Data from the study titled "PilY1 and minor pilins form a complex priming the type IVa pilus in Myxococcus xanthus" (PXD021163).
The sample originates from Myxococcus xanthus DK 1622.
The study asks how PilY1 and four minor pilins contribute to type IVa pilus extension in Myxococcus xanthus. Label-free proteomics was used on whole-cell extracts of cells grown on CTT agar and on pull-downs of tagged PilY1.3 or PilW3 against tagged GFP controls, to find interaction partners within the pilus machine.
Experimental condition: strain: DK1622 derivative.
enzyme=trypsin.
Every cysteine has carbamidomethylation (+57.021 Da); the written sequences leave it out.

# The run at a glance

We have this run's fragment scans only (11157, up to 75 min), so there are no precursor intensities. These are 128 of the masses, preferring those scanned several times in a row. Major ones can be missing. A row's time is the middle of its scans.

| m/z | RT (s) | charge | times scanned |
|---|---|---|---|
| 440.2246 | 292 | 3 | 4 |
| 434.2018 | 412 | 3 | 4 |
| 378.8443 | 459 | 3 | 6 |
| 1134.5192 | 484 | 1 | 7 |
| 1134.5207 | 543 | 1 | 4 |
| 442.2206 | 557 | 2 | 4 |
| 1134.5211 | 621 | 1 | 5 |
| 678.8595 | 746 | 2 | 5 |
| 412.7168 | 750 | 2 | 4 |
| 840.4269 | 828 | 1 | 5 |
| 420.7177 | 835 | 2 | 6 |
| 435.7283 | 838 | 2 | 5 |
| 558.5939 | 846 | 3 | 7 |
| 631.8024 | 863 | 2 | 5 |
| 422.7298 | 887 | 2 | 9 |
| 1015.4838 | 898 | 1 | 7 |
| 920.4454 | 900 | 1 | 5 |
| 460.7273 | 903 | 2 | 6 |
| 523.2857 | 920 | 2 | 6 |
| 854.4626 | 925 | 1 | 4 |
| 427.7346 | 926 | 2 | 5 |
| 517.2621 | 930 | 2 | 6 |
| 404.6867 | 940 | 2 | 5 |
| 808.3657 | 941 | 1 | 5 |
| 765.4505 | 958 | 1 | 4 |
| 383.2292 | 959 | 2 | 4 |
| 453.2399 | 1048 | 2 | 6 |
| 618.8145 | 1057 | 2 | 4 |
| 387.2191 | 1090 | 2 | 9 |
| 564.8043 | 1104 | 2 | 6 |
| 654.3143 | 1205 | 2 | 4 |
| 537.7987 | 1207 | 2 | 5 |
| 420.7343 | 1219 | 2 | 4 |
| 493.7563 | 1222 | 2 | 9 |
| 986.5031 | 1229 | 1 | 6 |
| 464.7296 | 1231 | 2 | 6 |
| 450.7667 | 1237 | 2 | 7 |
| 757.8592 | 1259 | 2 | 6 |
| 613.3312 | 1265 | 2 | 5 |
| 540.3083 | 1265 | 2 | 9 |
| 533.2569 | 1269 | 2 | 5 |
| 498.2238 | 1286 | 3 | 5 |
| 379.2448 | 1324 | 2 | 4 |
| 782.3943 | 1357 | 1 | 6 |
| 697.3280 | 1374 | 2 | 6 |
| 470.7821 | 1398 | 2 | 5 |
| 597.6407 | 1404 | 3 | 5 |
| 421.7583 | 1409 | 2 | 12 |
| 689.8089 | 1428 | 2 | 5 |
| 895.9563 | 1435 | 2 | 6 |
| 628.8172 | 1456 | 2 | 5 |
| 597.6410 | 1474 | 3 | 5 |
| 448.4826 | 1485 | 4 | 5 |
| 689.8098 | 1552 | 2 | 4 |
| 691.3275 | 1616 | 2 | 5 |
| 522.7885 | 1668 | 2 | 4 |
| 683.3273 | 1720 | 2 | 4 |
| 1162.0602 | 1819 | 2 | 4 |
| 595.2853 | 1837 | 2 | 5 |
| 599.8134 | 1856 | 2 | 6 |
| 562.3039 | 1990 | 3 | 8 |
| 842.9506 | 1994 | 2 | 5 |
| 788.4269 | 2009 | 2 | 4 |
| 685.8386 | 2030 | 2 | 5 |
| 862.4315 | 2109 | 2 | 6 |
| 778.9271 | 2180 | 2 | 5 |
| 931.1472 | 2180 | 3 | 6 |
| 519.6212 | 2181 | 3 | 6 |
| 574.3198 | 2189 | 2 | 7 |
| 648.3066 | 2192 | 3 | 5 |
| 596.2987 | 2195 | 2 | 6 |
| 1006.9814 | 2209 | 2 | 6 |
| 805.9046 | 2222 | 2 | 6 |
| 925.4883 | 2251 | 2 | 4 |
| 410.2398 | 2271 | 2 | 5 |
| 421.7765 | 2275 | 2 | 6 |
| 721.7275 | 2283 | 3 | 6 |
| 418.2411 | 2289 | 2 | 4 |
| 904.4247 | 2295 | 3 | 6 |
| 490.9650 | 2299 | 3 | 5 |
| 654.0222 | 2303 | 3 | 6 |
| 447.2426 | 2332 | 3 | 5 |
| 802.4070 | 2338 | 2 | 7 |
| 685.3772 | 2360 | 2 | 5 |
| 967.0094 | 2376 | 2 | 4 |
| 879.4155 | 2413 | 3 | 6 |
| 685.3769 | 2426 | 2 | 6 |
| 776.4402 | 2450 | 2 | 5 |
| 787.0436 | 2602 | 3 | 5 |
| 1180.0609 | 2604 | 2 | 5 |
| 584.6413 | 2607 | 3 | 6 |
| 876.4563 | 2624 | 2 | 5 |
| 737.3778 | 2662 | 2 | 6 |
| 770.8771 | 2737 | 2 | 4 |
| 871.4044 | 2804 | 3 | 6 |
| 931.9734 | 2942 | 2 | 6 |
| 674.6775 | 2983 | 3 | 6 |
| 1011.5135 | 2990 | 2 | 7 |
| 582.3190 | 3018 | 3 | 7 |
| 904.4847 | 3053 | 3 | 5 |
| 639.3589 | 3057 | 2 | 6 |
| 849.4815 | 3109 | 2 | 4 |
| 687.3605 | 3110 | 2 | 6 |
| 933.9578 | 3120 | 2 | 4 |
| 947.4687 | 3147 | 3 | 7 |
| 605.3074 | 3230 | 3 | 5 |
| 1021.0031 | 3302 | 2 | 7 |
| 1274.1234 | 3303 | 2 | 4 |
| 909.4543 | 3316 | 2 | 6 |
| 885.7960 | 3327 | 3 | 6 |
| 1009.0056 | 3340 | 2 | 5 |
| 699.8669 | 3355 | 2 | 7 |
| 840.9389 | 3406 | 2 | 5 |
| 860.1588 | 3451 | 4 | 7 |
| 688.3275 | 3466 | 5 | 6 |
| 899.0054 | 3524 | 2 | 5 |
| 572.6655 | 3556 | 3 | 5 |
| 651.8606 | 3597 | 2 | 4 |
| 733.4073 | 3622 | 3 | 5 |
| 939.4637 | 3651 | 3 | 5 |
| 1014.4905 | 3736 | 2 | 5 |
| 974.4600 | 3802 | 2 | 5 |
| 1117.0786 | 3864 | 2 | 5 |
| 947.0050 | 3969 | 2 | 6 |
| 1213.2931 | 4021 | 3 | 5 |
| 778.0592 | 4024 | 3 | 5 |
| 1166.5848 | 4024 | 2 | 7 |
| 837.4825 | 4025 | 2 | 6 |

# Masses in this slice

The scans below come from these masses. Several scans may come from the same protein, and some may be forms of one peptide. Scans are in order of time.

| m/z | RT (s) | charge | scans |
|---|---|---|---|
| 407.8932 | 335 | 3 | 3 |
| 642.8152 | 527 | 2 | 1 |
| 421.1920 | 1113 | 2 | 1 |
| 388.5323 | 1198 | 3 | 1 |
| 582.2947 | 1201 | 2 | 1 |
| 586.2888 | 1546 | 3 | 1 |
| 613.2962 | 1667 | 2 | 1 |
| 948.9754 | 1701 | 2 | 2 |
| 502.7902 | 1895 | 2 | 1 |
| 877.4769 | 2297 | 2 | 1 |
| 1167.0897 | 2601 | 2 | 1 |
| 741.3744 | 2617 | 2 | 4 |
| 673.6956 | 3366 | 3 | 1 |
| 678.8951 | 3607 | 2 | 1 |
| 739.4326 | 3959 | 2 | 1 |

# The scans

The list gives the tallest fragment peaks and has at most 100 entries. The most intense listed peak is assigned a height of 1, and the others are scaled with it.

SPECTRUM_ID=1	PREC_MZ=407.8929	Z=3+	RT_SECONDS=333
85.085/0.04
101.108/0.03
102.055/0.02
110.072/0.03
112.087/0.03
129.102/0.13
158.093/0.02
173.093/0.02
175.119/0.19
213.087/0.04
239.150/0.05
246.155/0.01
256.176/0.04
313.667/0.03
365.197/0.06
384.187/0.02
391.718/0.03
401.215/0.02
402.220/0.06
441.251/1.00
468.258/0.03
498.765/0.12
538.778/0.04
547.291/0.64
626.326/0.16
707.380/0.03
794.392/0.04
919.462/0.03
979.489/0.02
First choice: KPDVRPGAPER, probability 99%
From: Hydrolase (MXAN_5486, Q1D144)
Peak identities: 101.108 is a1, 102.055 is imm(E), 112.087 is imm(R-17), 158.093 is y1-17, 175.119 is y1, 213.087 is internal PD, 256.176 is internal VR, 313.667 is y6^2, 365.197 is y10^3, 384.187 is y3-17, 391.718 is y7^2, 401.215 is y3, 402.220 is precursor-17^3, 441.251 is y8^2, 468.258 is internal PDVR, 498.765 is y9^2, 538.778 is y10-17^2, 547.291 is y10^2, 626.326 is y6, 979.489 is y9-17

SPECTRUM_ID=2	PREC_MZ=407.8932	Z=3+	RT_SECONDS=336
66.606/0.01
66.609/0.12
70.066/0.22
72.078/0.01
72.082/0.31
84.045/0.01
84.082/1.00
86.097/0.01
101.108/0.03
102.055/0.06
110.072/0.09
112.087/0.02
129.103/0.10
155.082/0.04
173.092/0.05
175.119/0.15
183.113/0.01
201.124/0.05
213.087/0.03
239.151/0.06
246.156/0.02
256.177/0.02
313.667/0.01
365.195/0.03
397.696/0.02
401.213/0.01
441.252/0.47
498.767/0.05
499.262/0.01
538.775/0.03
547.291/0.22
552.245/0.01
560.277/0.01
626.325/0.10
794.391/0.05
The same precursor as scan 1 and at about the same time. Recurring here: that scan's y1, y3, y6, y6^2, y8^2, y9^2, y10^2 and y10^3.
First choice: KPDVRPGAPER, probability 99%
From: Hydrolase (MXAN_5486, Q1D144)
Peak identities: 70.066 is imm(P), 72.082 is imm(V), 84.045 is imm(E-18), 84.082 is imm(K-17), 101.108 is a1, 102.055 is imm(E), 112.087 is imm(R-17), 155.082 is internal PG, 175.119 is y1, 213.087 is internal PD, 256.177 is internal VR, 313.667 is y6^2, 365.195 is y10^3, 401.213 is y3, 441.252 is y8^2, 498.767 is y9^2, 538.775 is y10-17^2, 547.291 is y10^2, 626.325 is y6

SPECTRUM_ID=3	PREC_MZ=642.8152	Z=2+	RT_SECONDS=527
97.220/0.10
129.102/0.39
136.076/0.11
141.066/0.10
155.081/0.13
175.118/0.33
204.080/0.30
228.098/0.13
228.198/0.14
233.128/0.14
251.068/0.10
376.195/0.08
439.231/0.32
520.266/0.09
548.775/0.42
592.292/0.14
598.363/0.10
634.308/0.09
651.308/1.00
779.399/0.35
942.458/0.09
First choice: TSGPYKPDTYR, probability 99%
From: Adenosylhomocysteinase (ahcY, Q1CY84)
Peak identities: 136.076 is imm(Y), 155.081 is internal GP, 175.118 is y1, 228.098 is b3-18, 439.231 is y3, 520.266 is y8^2, 548.775 is y9^2, 592.292 is y10^2, 634.308 is b6, 651.308 is y5, 779.399 is y6, 942.458 is y7

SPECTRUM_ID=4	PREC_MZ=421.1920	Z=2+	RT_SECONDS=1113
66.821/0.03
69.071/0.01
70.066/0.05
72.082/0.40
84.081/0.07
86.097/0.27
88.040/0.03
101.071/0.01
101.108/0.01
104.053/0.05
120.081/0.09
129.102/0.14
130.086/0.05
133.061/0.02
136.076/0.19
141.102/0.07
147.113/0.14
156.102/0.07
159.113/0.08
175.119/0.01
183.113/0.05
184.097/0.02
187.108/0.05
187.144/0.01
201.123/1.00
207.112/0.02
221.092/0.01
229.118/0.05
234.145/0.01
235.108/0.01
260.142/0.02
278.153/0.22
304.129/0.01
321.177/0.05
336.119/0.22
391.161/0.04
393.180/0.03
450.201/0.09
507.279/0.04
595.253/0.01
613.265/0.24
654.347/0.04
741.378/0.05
First choice: DIYGDMK, probability 99%
From: Potassium binding protein Kbp (MXAN_5478, Q1D152)
Peak identities: 84.081 is imm(K-17), 86.097 is imm(L/I), 88.040 is a1, 101.108 is imm(K), 104.053 is imm(M), 129.102 is y1-18, 130.086 is y1-17, 136.076 is imm(Y), 147.113 is y1, 201.123 is a2, 221.092 is internal YG, 229.118 is b2, 260.142 is y2-18, 278.153 is y2, 336.119 is internal YGD, 393.180 is y3, 450.201 is y4, 595.253 is y5-18, 613.265 is y5
Probably co-isolated: VSFSVSSK [z=2] - 187.108 is b2, 234.145 is y2, 321.177 is y3, 507.279 is y5, 654.347 is y6, 741.378 is y7

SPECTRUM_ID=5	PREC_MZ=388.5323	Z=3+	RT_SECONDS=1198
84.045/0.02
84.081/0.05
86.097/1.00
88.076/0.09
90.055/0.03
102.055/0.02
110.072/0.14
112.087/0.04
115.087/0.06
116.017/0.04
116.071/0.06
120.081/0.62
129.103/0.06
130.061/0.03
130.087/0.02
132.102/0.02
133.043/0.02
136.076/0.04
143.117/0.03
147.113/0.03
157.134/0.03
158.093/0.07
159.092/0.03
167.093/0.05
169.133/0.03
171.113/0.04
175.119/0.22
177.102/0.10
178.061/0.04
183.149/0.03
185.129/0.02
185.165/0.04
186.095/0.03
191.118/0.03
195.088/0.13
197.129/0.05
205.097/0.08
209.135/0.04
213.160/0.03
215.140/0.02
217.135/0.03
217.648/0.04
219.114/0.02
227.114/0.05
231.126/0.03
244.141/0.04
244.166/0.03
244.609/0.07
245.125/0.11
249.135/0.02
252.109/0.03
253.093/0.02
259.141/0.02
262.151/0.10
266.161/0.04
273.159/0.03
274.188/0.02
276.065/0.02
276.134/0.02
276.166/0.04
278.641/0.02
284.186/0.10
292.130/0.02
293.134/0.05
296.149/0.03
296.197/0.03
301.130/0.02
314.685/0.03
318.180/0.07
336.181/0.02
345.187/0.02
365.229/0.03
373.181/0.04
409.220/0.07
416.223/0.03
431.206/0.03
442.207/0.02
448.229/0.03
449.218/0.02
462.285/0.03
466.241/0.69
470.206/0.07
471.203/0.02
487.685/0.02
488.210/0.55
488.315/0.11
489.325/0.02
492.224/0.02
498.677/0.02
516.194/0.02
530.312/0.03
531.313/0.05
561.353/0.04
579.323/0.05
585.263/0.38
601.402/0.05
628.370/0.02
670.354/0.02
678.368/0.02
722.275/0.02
First choice: SREDPLGFSR, probability 99%
From: Signal peptide peptidase SppA, 36K type (sppA, Q1D9H3)
Peak identities: 84.045 is imm(E-18), 86.097 is imm(L/I), 102.055 is imm(E), 112.087 is imm(R-17), 120.081 is imm(F), 143.117 is internal LG-28, 158.093 is y1-17, 171.113 is internal LG, 175.119 is y1, 177.102 is internal GF-28, 205.097 is internal GF, 227.114 is b2-17, 244.141 is b2, 244.609 is b4^2, 245.125 is y2-17, 262.151 is y2, 292.130 is internal GFS, 293.134 is b5^2, 318.180 is internal LGF, 345.187 is a3, 373.181 is b3, 409.220 is y3, 448.229 is y4-18, 449.218 is y4-17, 466.241 is y4, 488.210 is b4, 579.323 is y5, 585.263 is b5

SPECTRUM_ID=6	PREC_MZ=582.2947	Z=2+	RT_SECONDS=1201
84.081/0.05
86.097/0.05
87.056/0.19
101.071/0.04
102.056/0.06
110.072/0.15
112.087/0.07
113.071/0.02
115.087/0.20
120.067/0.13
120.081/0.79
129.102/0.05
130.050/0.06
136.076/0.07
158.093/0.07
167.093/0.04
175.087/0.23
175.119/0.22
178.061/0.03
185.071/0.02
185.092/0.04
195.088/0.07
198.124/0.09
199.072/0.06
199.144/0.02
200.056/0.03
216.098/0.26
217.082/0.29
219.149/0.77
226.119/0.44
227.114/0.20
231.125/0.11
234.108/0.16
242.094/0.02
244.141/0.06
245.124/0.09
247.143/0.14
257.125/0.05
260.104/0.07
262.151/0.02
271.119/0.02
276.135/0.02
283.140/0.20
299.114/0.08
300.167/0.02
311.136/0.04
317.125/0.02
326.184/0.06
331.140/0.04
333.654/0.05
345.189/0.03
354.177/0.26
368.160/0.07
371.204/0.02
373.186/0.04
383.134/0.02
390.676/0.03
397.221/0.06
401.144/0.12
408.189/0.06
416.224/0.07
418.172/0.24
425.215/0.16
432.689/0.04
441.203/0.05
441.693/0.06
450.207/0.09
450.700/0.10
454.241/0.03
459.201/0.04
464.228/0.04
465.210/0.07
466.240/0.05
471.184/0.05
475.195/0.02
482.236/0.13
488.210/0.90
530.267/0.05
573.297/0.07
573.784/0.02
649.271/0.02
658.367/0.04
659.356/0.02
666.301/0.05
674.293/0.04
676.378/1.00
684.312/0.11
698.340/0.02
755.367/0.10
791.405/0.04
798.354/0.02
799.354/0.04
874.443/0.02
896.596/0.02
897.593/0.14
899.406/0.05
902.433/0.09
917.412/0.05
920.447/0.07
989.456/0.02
Same neutral mass as scan 5, in a different charge state and at about the same time. Recurring here: scan 5's b2, b3, b4, y1, y2 and y4.
First choice: SREDPLGFSR, probability 99%
From: Signal peptide peptidase SppA, 36K type (sppA, Q1D9H3)
Peak identities: 86.097 is imm(L/I), 102.056 is imm(E), 112.087 is imm(R-17), 120.081 is imm(F), 158.093 is y1-17, 175.119 is y1, 227.114 is b2-17, 244.141 is b2, 245.124 is y2-17, 262.151 is y2, 345.189 is a3, 373.186 is b3, 466.240 is y4, 471.184 is b4-17, 488.210 is b4, 530.267 is y9-17^2, 573.784 is precursor-17^2, 658.367 is y6-18, 659.356 is y6-17, 676.378 is y6, 698.340 is b6, 755.367 is b7, 791.405 is y7, 874.443 is a8, 902.433 is b8, 920.447 is y8

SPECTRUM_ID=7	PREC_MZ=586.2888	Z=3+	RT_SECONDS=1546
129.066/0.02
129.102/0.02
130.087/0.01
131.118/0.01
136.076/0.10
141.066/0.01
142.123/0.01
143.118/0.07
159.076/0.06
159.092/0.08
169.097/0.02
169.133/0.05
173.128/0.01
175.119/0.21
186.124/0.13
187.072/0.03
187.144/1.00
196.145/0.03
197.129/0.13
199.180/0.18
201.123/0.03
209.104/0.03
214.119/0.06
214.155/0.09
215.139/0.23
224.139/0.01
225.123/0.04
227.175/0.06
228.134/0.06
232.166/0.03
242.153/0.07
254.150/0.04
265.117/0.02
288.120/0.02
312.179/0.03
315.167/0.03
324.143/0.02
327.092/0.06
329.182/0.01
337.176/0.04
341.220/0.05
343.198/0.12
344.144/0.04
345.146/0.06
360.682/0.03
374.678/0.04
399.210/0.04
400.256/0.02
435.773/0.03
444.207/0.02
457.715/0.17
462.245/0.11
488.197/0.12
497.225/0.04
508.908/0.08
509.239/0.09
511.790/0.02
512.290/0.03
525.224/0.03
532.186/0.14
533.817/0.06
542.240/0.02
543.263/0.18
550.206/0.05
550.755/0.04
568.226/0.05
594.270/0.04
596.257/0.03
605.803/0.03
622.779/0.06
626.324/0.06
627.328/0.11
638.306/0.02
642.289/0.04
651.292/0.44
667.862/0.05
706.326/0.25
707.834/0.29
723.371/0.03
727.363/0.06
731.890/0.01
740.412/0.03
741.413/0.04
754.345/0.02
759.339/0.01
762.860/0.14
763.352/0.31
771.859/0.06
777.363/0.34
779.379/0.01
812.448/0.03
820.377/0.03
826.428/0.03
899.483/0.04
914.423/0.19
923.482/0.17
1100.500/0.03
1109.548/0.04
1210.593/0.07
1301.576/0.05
First choice: TLQLGGSWHAYGSSHR, probability 99%
From: Signal peptide peptidase SppA, 36K type (sppA, Q1D9H3)
Peak identities: 136.076 is imm(Y), 159.092 is imm(W), 175.119 is y1, 187.144 is a2, 197.129 is b2-18, 209.104 is internal HA, 215.139 is b2, 228.134 is internal LGG, 312.179 is y2, 315.167 is internal LGGS, 324.143 is internal WH, 343.198 is b3, 399.210 is y3, 457.715 is y8^2, 542.240 is y9-17^2, 543.263 is y5, 550.755 is y9^2, 594.270 is y10^2, 622.779 is y11^2, 642.289 is y12-18^2, 651.292 is y12^2, 706.326 is y6, 707.834 is y13^2, 762.860 is y14-18^2, 763.352 is y14-17^2, 771.859 is y14^2, 777.363 is y7, 914.423 is y8, 1100.500 is y9, 1301.576 is y12

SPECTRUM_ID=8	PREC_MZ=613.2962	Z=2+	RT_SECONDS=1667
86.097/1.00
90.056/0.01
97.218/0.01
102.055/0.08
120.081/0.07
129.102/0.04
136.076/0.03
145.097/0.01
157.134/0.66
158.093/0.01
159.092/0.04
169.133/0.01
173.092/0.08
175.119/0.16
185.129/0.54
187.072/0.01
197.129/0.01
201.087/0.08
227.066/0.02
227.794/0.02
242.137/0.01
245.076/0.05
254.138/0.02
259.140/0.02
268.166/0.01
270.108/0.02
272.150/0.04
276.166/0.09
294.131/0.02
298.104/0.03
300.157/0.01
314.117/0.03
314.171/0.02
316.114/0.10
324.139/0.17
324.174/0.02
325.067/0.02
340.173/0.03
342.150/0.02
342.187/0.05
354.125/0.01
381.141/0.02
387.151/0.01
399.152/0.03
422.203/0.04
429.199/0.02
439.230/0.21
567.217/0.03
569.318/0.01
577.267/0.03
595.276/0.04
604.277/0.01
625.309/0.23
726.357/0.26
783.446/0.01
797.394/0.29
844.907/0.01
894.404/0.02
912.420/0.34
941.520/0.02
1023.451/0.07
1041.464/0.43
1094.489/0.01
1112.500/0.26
First choice: LAEDATWYTR, probability 99%
From: Adenosylhomocysteinase (ahcY, Q1CY84)
Peak identities: 86.097 is imm(L/I), 102.055 is imm(E), 136.076 is imm(Y), 145.097 is internal AT-28, 157.134 is a2, 158.093 is y1-17, 159.092 is imm(W), 173.092 is internal AT, 175.119 is y1, 185.129 is b2, 187.072 is internal DA, 201.087 is internal AE, 227.066 is internal ED-18, 245.076 is internal ED, 259.140 is y2-17, 276.166 is y2, 298.104 is internal AED-18, 314.171 is b3, 316.114 is internal AED, 387.151 is internal AEDA, 422.203 is y3-17, 429.199 is b4, 439.230 is y3, 625.309 is y4, 726.357 is y5, 797.394 is y6, 894.404 is y7-18, 912.420 is y7, 1023.451 is y8-18, 1041.464 is y8, 1094.489 is y9-18, 1112.500 is y9

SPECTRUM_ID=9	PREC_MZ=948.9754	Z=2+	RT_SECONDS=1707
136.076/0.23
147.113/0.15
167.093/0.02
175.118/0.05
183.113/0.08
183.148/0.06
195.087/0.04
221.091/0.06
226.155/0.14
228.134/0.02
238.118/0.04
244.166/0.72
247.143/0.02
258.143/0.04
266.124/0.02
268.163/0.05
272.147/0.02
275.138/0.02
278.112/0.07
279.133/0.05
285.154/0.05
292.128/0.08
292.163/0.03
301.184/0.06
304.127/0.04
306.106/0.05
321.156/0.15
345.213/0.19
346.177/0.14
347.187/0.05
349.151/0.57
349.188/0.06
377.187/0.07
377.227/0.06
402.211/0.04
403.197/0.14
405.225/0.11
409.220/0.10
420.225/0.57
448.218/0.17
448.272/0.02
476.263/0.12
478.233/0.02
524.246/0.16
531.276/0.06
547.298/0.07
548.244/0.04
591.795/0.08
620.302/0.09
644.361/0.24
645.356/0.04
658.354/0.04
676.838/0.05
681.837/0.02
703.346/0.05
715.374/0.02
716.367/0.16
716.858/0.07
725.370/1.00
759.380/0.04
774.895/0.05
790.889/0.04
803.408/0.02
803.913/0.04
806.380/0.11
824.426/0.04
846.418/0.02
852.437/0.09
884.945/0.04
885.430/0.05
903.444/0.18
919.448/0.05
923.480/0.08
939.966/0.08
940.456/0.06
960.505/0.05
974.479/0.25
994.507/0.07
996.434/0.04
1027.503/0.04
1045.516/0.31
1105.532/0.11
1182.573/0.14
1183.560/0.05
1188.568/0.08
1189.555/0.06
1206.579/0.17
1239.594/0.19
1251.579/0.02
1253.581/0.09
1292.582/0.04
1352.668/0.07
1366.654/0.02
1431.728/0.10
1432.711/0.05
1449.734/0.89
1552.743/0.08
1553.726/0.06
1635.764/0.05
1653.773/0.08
First choice: AGYGVPLGHAAGSDLGETPK, probability 99%
From: Outer membrane protein beta-barrel domain-containing protein (MXAN_7317, Q1CVZ3)
Peak identities: 136.076 is imm(Y), 147.113 is y1, 167.093 is internal GH-28, 195.087 is internal GH, 221.091 is internal GY, 226.155 is y2-18, 244.166 is y2, 266.124 is internal GHA, 268.163 is internal PLG, 278.112 is internal GYG, 292.128 is b3, 321.156 is a4, 345.213 is y3, 349.151 is b4, 405.225 is internal PLGH, 420.225 is a5, 448.218 is b5, 476.263 is internal PLGHA, 531.276 is y5, 547.298 is internal PLGHAA, 591.795 is y12^2, 620.302 is y13^2, 644.361 is y6, 658.354 is b7, 676.838 is y14^2, 703.346 is b16-18^2, 715.374 is b8, 716.367 is y15-18^2, 716.858 is y15-17^2, 725.370 is y15^2, 759.380 is y7, 774.895 is y16^2, 803.408 is y17^2, 803.913 is y17^2+i, 846.418 is y8, 852.437 is b9, 884.945 is y18^2, 885.430 is y9-18, 903.444 is y9, 923.480 is b10, 939.966 is precursor-18^2, 940.456 is precursor-17^2, 974.479 is y10, 994.507 is b11, 1027.503 is y11-18, 1045.516 is y11, 1182.573 is y12, 1239.594 is y13, 1253.581 is b14, 1352.668 is y14, 1366.654 is b15, 1431.728 is y15-18, 1432.711 is y15-17, 1449.734 is y15, 1552.743 is b17, 1635.764 is b18-18, 1653.773 is b18

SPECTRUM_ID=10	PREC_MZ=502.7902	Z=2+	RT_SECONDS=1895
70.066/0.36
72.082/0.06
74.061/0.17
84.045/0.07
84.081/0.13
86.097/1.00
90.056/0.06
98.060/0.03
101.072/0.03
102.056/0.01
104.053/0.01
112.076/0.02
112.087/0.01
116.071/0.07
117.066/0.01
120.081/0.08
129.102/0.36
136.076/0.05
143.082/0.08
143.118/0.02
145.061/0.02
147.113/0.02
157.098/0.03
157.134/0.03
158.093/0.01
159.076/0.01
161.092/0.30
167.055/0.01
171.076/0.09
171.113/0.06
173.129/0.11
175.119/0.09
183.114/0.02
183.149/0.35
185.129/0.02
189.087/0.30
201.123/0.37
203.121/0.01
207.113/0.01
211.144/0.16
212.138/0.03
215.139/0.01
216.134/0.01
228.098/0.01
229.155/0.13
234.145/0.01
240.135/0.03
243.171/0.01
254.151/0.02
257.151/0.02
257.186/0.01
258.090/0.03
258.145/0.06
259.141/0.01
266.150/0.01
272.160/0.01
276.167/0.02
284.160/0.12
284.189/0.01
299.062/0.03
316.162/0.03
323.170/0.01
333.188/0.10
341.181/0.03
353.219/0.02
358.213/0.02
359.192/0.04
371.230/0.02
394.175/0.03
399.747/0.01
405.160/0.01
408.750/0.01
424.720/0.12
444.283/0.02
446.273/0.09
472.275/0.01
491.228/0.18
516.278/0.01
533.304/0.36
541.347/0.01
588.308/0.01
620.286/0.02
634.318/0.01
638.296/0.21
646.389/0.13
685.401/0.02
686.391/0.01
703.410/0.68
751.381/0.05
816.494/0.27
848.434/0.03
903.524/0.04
First choice: TSLGLSLGTR, probability 99%
From: Signal peptide peptidase SppA, 36K type (sppA, Q1D9H3)
Peak identities: 74.061 is a1, 86.097 is imm(L/I), 112.087 is imm(R-17), 143.118 is internal LG-28, 158.093 is y1-17, 159.076 is internal GT, 161.092 is a2, 171.076 is b2-18, 171.113 is internal LG, 173.129 is internal SL-28, 175.119 is y1, 183.114 is internal SL-18, 189.087 is b2, 201.123 is internal SL, 240.135 is internal SLG-18, 258.145 is internal SLG, 259.141 is y2-17, 272.160 is internal LGT, 276.167 is y2, 284.160 is b3-18, 316.162 is y3-17, 333.188 is y3, 341.181 is b4-18, 359.192 is b4, 371.230 is internal SLGL, 399.747 is y8-18^2, 408.750 is y8^2, 444.283 is a5, 446.273 is y4, 472.275 is b5, 516.278 is y5-17, 533.304 is y5, 646.389 is y6, 685.401 is y7-18, 703.410 is y7, 816.494 is y8, 903.524 is y9
Probably co-isolated: GVPIFPCSK [z=2] - 147.113 is y1, 157.098 is b2, 234.145 is y2, 254.151 is b3, 394.175 is y3, 491.228 is y4, 638.296 is y5, 751.381 is y6, 848.434 is y7

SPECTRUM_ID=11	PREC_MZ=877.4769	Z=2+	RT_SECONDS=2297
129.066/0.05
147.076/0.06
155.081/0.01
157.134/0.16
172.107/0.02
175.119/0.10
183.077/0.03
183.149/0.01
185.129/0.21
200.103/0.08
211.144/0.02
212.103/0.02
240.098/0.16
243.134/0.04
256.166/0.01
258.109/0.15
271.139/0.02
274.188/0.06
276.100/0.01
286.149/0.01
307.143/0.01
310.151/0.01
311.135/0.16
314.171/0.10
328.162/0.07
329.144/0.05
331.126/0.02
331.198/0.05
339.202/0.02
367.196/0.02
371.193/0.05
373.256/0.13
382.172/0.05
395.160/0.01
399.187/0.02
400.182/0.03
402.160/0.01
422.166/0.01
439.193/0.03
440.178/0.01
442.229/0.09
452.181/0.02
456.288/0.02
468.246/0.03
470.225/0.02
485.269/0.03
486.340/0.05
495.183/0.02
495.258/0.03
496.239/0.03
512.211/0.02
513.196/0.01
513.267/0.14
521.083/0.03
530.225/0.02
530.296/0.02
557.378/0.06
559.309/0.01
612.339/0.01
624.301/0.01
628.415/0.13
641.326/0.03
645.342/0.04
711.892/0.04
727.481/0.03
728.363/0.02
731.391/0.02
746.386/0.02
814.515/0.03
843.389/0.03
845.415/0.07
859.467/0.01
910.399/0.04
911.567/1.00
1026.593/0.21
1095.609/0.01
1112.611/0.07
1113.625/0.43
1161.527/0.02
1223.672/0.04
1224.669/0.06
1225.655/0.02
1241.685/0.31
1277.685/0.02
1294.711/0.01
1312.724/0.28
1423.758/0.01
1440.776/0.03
First choice: ALEQAQSDPSVAAIVVR, probability 99%
From: Signal peptide peptidase SppA, 36K type (sppA, Q1D9H3)
Peak identities: 157.134 is a2, 172.107 is internal QA-28, 175.119 is y1, 185.129 is b2, 200.103 is internal QA, 240.098 is internal EQ-18, 243.134 is internal LE, 256.166 is internal AAI, 258.109 is internal EQ, 274.188 is y2, 311.135 is internal EQA-18, 314.171 is b3, 328.162 is internal QAQ, 329.144 is internal EQA, 331.126 is internal QSD, 371.193 is internal LEQ, 373.256 is y3, 399.187 is internal DPSV, 402.160 is internal AQSD, 442.229 is b4, 456.288 is y9^2, 485.269 is a5, 486.340 is y4, 495.258 is b5-18, 496.239 is b5-17, 513.267 is b5, 557.378 is y5, 612.339 is y12-18^2, 624.301 is b6-17, 628.415 is y6, 641.326 is b6, 711.892 is y14-18^2, 727.481 is y7, 728.363 is b7, 814.515 is y8, 843.389 is b8, 911.567 is y9, 1026.593 is y10, 1095.609 is y11-18, 1113.625 is y11, 1223.672 is y12-18, 1224.669 is y12-17, 1241.685 is y12, 1294.711 is y13-18, 1312.724 is y13, 1423.758 is y14-17, 1440.776 is y14

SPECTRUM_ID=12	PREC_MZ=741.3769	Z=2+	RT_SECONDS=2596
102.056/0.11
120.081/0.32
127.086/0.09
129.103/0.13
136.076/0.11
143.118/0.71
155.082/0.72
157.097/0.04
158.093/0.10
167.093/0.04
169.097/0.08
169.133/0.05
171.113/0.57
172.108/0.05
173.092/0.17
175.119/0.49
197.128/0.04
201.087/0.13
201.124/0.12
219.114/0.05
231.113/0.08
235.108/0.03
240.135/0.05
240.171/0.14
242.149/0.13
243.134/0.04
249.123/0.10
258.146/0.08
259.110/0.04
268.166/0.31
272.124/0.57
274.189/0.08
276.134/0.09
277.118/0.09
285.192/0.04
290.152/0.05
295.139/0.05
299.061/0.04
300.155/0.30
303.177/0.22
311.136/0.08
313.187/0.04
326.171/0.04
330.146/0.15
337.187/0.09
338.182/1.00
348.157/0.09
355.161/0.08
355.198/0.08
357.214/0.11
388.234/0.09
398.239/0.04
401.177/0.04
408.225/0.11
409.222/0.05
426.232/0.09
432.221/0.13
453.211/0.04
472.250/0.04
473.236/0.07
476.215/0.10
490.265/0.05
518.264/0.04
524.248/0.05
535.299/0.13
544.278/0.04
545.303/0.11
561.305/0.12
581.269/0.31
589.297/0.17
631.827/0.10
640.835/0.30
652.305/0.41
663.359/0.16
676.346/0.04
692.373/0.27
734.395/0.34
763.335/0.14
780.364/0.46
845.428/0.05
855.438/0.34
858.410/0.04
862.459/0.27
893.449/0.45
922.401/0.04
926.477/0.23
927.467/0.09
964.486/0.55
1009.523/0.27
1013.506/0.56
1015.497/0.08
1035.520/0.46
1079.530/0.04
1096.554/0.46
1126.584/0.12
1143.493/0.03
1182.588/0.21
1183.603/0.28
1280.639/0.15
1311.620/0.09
First choice: GIEFAALQAGADYR, probability 90%
From: Outer membrane protein beta-barrel domain-containing protein (MXAN_7317, Q1CVZ3)
Peak identities: 102.056 is imm(E), 120.081 is imm(F), 136.076 is imm(Y), 143.118 is a2, 158.093 is y1-17, 171.113 is b2, 175.119 is y1, 219.114 is internal FA, 242.149 is internal LQ, 243.134 is internal IE, 249.123 is internal EF-28, 259.110 is internal EF-18, 277.118 is internal EF, 290.152 is internal FAA, 300.155 is b3, 313.187 is internal ALQ, 330.146 is internal EFA-18, 338.182 is y2, 348.157 is internal EFA, 453.211 is y3, 490.265 is a5, 518.264 is b5, 524.248 is y4, 561.305 is a6, 581.269 is y5, 589.297 is b6, 652.305 is y6, 763.335 is y7-17, 780.364 is y7, 893.449 is y8, 964.486 is y9, 1035.520 is y10, 1182.588 is y11, 1311.620 is y12
Probably co-isolated: VGDLSFQAQFNVR [z=2] - 157.097 is b2, 272.124 is b3, 274.189 is y2, 388.234 is y3, 535.299 is y4, 663.359 is y5, 734.395 is y6, 862.459 is y7, 1009.523 is y8, 1096.554 is y9

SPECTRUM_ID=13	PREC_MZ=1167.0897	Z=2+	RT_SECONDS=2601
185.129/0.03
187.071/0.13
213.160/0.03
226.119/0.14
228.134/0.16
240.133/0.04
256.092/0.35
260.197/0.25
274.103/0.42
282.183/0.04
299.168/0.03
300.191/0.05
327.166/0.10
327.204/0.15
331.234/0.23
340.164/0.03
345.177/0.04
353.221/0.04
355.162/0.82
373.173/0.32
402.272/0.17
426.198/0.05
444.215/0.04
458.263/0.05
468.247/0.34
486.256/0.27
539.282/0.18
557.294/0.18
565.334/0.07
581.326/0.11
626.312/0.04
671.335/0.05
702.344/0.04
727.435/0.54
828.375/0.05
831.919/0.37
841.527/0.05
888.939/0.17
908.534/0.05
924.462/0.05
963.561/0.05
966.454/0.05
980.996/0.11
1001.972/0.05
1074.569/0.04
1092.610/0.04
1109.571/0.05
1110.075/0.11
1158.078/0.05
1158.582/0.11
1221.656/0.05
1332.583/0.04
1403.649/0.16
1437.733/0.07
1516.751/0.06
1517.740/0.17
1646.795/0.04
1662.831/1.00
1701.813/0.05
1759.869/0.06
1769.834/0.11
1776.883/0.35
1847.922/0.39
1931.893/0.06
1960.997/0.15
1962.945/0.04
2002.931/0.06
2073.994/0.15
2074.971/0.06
First choice: DASVLANPQSEEERELYAAIK, probability 99%
From: Adenosylhomocysteinase (ahcY, Q1CY84)
Peak identities: 185.129 is internal LA, 187.071 is b2, 213.160 is internal VL, 226.119 is internal PQ, 256.092 is b3-18, 260.197 is y2, 274.103 is b3, 282.183 is internal SVL-18, 300.191 is internal SVL, 331.234 is y3, 340.164 is internal NPQ, 345.177 is a4, 355.162 is b4-18, 373.173 is b4, 402.272 is y4, 458.263 is a5, 468.247 is b5-18, 486.256 is b5, 539.282 is b6-18, 557.294 is b6, 565.334 is y5, 671.335 is b7, 828.375 is b15^2, 831.919 is y14^2, 888.939 is y15^2, 924.462 is y16^2, 963.561 is y8, 966.454 is b17^2, 980.996 is y17^2, 1001.972 is b18^2, 1092.610 is y9, 1109.571 is y20^2, 1110.075 is y20^2+i, 1158.078 is precursor-18^2, 1158.582 is precursor-17^2, 1221.656 is y10, 1437.733 is y12, 1662.831 is y14, 1759.869 is y15-17, 1776.883 is y15, 1847.922 is y16, 1931.893 is b17, 1960.997 is y17, 2002.931 is b18, 2073.994 is b19

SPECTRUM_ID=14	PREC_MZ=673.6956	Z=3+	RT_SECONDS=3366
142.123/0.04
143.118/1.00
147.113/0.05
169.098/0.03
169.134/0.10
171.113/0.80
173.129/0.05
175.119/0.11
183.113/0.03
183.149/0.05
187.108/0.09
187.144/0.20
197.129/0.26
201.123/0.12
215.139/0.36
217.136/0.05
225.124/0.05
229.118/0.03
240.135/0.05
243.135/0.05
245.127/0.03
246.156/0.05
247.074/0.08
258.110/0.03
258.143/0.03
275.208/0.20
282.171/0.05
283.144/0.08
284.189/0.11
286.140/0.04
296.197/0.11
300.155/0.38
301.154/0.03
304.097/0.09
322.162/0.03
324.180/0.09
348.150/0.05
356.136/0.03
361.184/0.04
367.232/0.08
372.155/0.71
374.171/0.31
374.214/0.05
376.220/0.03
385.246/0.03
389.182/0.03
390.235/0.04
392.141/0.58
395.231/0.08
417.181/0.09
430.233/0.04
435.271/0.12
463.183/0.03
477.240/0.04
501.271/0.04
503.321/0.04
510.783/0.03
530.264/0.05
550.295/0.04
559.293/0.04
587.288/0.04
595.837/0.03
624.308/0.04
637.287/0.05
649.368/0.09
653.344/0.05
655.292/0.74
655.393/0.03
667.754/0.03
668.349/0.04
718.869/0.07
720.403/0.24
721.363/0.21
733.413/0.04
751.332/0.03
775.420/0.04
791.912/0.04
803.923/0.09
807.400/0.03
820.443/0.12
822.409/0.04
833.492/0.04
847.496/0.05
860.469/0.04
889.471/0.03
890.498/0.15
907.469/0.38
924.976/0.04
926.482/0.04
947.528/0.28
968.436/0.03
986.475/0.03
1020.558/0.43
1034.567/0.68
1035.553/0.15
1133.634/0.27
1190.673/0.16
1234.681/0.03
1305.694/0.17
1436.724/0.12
First choice: AVELGLMDGIISSTELDKK, probability 99%
From: Signal peptide peptidase SppA, 36K type (sppA, Q1D9H3)
Peak identities: 143.118 is a2, 147.113 is y1, 171.113 is b2, 187.108 is y3-17^2, 275.208 is y2, 286.140 is internal DGI, 300.155 is b3, 304.097 is internal MDG, 390.235 is y3, 395.231 is b4-18, 417.181 is internal GLMD, 503.321 is y4, 510.783 is y9^2, 595.837 is y11^2, 653.344 is y12^2, 718.869 is y13^2, 733.413 is y6, 775.420 is y14^2, 803.923 is y15^2, 820.443 is y7, 860.469 is y16^2, 889.471 is y8-18, 907.469 is y8, 924.976 is y17^2, 1020.558 is y9, 1133.634 is y10, 1190.673 is y11, 1305.694 is y12, 1436.724 is y13
Probably co-isolated: LTVSGGLAVDFLR [z=2] - 175.119 is y1, 215.139 is b2, 435.271 is y3, 550.295 is y4, 649.368 is y5, 720.403 is y6, 833.492 is y7, 947.528 is y9, 1034.567 is y10, 1234.681 is y12

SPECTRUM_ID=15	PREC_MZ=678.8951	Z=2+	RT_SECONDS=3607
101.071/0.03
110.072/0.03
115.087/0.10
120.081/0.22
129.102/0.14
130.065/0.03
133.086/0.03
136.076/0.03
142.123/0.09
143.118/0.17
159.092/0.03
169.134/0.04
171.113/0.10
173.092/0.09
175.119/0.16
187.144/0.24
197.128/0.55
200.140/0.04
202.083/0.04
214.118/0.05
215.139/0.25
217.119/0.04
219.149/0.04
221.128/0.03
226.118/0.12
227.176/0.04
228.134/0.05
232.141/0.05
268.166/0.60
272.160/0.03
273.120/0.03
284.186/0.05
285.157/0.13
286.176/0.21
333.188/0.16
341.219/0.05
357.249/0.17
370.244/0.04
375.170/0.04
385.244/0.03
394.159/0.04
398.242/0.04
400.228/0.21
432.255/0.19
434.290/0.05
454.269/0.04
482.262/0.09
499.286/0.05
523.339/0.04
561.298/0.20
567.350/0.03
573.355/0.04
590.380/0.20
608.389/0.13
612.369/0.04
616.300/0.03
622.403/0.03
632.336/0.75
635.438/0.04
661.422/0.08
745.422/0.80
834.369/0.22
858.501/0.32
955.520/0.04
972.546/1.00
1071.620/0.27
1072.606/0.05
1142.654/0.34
First choice: LTAVNLLAEVTGR, probability 99%
From: General secretion pathway protein L (MXAN_2504, Q1D9F0)
Peak identities: 143.118 is internal AV-28, 171.113 is internal AV, 173.092 is internal TA, 175.119 is y1, 187.144 is a2, 197.128 is b2-18, 200.140 is internal NL-28, 214.118 is internal VN, 215.139 is b2, 227.176 is internal LL, 228.134 is internal NL, 232.141 is y2, 268.166 is b3-18, 272.160 is internal TAV, 285.157 is internal AVN, 286.176 is b3, 333.188 is y3, 341.219 is internal NLL, 357.249 is a4, 385.244 is b4, 398.242 is internal AVNL, 432.255 is y4, 482.262 is b5-17, 499.286 is b5, 561.298 is y5, 612.369 is b6, 632.336 is y6, 745.422 is y7, 858.501 is y8, 955.520 is y9-17, 972.546 is y9, 1071.620 is y10, 1142.654 is y11

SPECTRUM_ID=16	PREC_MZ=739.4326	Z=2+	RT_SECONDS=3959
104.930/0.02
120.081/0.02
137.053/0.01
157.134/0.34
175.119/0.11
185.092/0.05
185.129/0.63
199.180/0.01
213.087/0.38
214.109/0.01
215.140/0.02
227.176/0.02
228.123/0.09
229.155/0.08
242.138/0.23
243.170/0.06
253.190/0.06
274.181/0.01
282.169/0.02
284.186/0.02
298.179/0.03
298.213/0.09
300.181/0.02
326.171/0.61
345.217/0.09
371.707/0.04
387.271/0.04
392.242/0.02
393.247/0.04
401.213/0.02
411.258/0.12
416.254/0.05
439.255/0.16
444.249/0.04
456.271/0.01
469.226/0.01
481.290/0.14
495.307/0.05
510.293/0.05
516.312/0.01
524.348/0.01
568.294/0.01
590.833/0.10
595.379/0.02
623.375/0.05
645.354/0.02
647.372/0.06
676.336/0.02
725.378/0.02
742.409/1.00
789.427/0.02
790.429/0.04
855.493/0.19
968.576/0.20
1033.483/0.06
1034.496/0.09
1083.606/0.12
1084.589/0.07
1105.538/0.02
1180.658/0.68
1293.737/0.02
First choice: ALLPDLLPEELVR, probability 99%
From: FHA domain protein (MXAN_1361, Q1DCK5)
Peak identities: 157.134 is a2, 175.119 is y1, 185.092 is internal PD-28, 185.129 is b2, 199.180 is internal LL-28, 213.087 is internal PD, 227.176 is internal LL, 298.213 is b3, 326.171 is internal LPD, 371.707 is y6^2, 387.271 is y3, 439.255 is internal LLPD, 469.226 is internal LPEE, 510.293 is b5, 516.312 is y4, 568.294 is internal PEELV, 590.833 is y10^2, 595.379 is a6, 623.375 is b6, 645.354 is y5, 647.372 is y11^2, 725.378 is y6-17, 742.409 is y6, 855.493 is y7, 968.576 is y8, 1083.606 is y9, 1180.658 is y10, 1293.737 is y11

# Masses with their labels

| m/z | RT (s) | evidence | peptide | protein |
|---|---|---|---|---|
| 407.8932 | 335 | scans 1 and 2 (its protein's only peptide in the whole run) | KPDVRPGAPER | Hydrolase (Q1D144) (rests on one peptide) |
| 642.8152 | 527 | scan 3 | TSGPYKPDTYR | ahcY |
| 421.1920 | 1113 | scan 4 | DIYGDMK | Potassium binding protein Kbp (Q1D152) |
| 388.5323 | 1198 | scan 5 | SREDPLGFSR | sppA |
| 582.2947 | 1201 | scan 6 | SREDPLGFSR | sppA |
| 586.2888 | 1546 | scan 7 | TLQLGGSWHAYGSSHR | sppA |
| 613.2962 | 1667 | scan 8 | LAEDATWYTR | ahcY |
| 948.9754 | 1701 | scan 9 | AGYGVPLGHAAGSDLGETPK | Outer membrane protein beta-barrel domain-containing protein (Q1CVZ3) |
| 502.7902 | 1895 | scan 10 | TSLGLSLGTR | sppA |
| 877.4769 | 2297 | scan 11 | ALEQAQSDPSVAAIVVR | sppA |
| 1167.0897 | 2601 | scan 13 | DASVLANPQSEEERELYAAIK | ahcY |
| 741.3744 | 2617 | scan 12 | GIEFAALQAGADYR | Outer membrane protein beta-barrel domain-containing protein (Q1CVZ3) |
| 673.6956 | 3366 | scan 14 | AVELGLMDGIISSTELDKK | sppA |
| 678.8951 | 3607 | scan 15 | LTAVNLLAEVTGR | General secretion pathway protein L (Q1D9F0) |
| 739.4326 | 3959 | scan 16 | ALLPDLLPEELVR | FHA domain protein (Q1DCK5) |

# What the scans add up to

- Scans 3, 8 and 13: 3 peptides of Adenosylhomocysteinase (ahcY, Q1CY84). These scans cover residues 158-178, 181-190 and 465-475 of its 476 residues.
- Scans 5, 6, 7, 10, 11 and 14: 5 peptides of Signal peptide peptidase SppA, 36K type (sppA, Q1D9H3). These scans cover residues 114-139, 489-507, 551-560 and 570-586 of its 832 residues.
- Scans 9 and 12: 2 peptides of Outer membrane protein beta-barrel domain-containing protein (MXAN_7317, Q1CVZ3). These scans cover residues 42-61 and 162-175 of its 238 residues.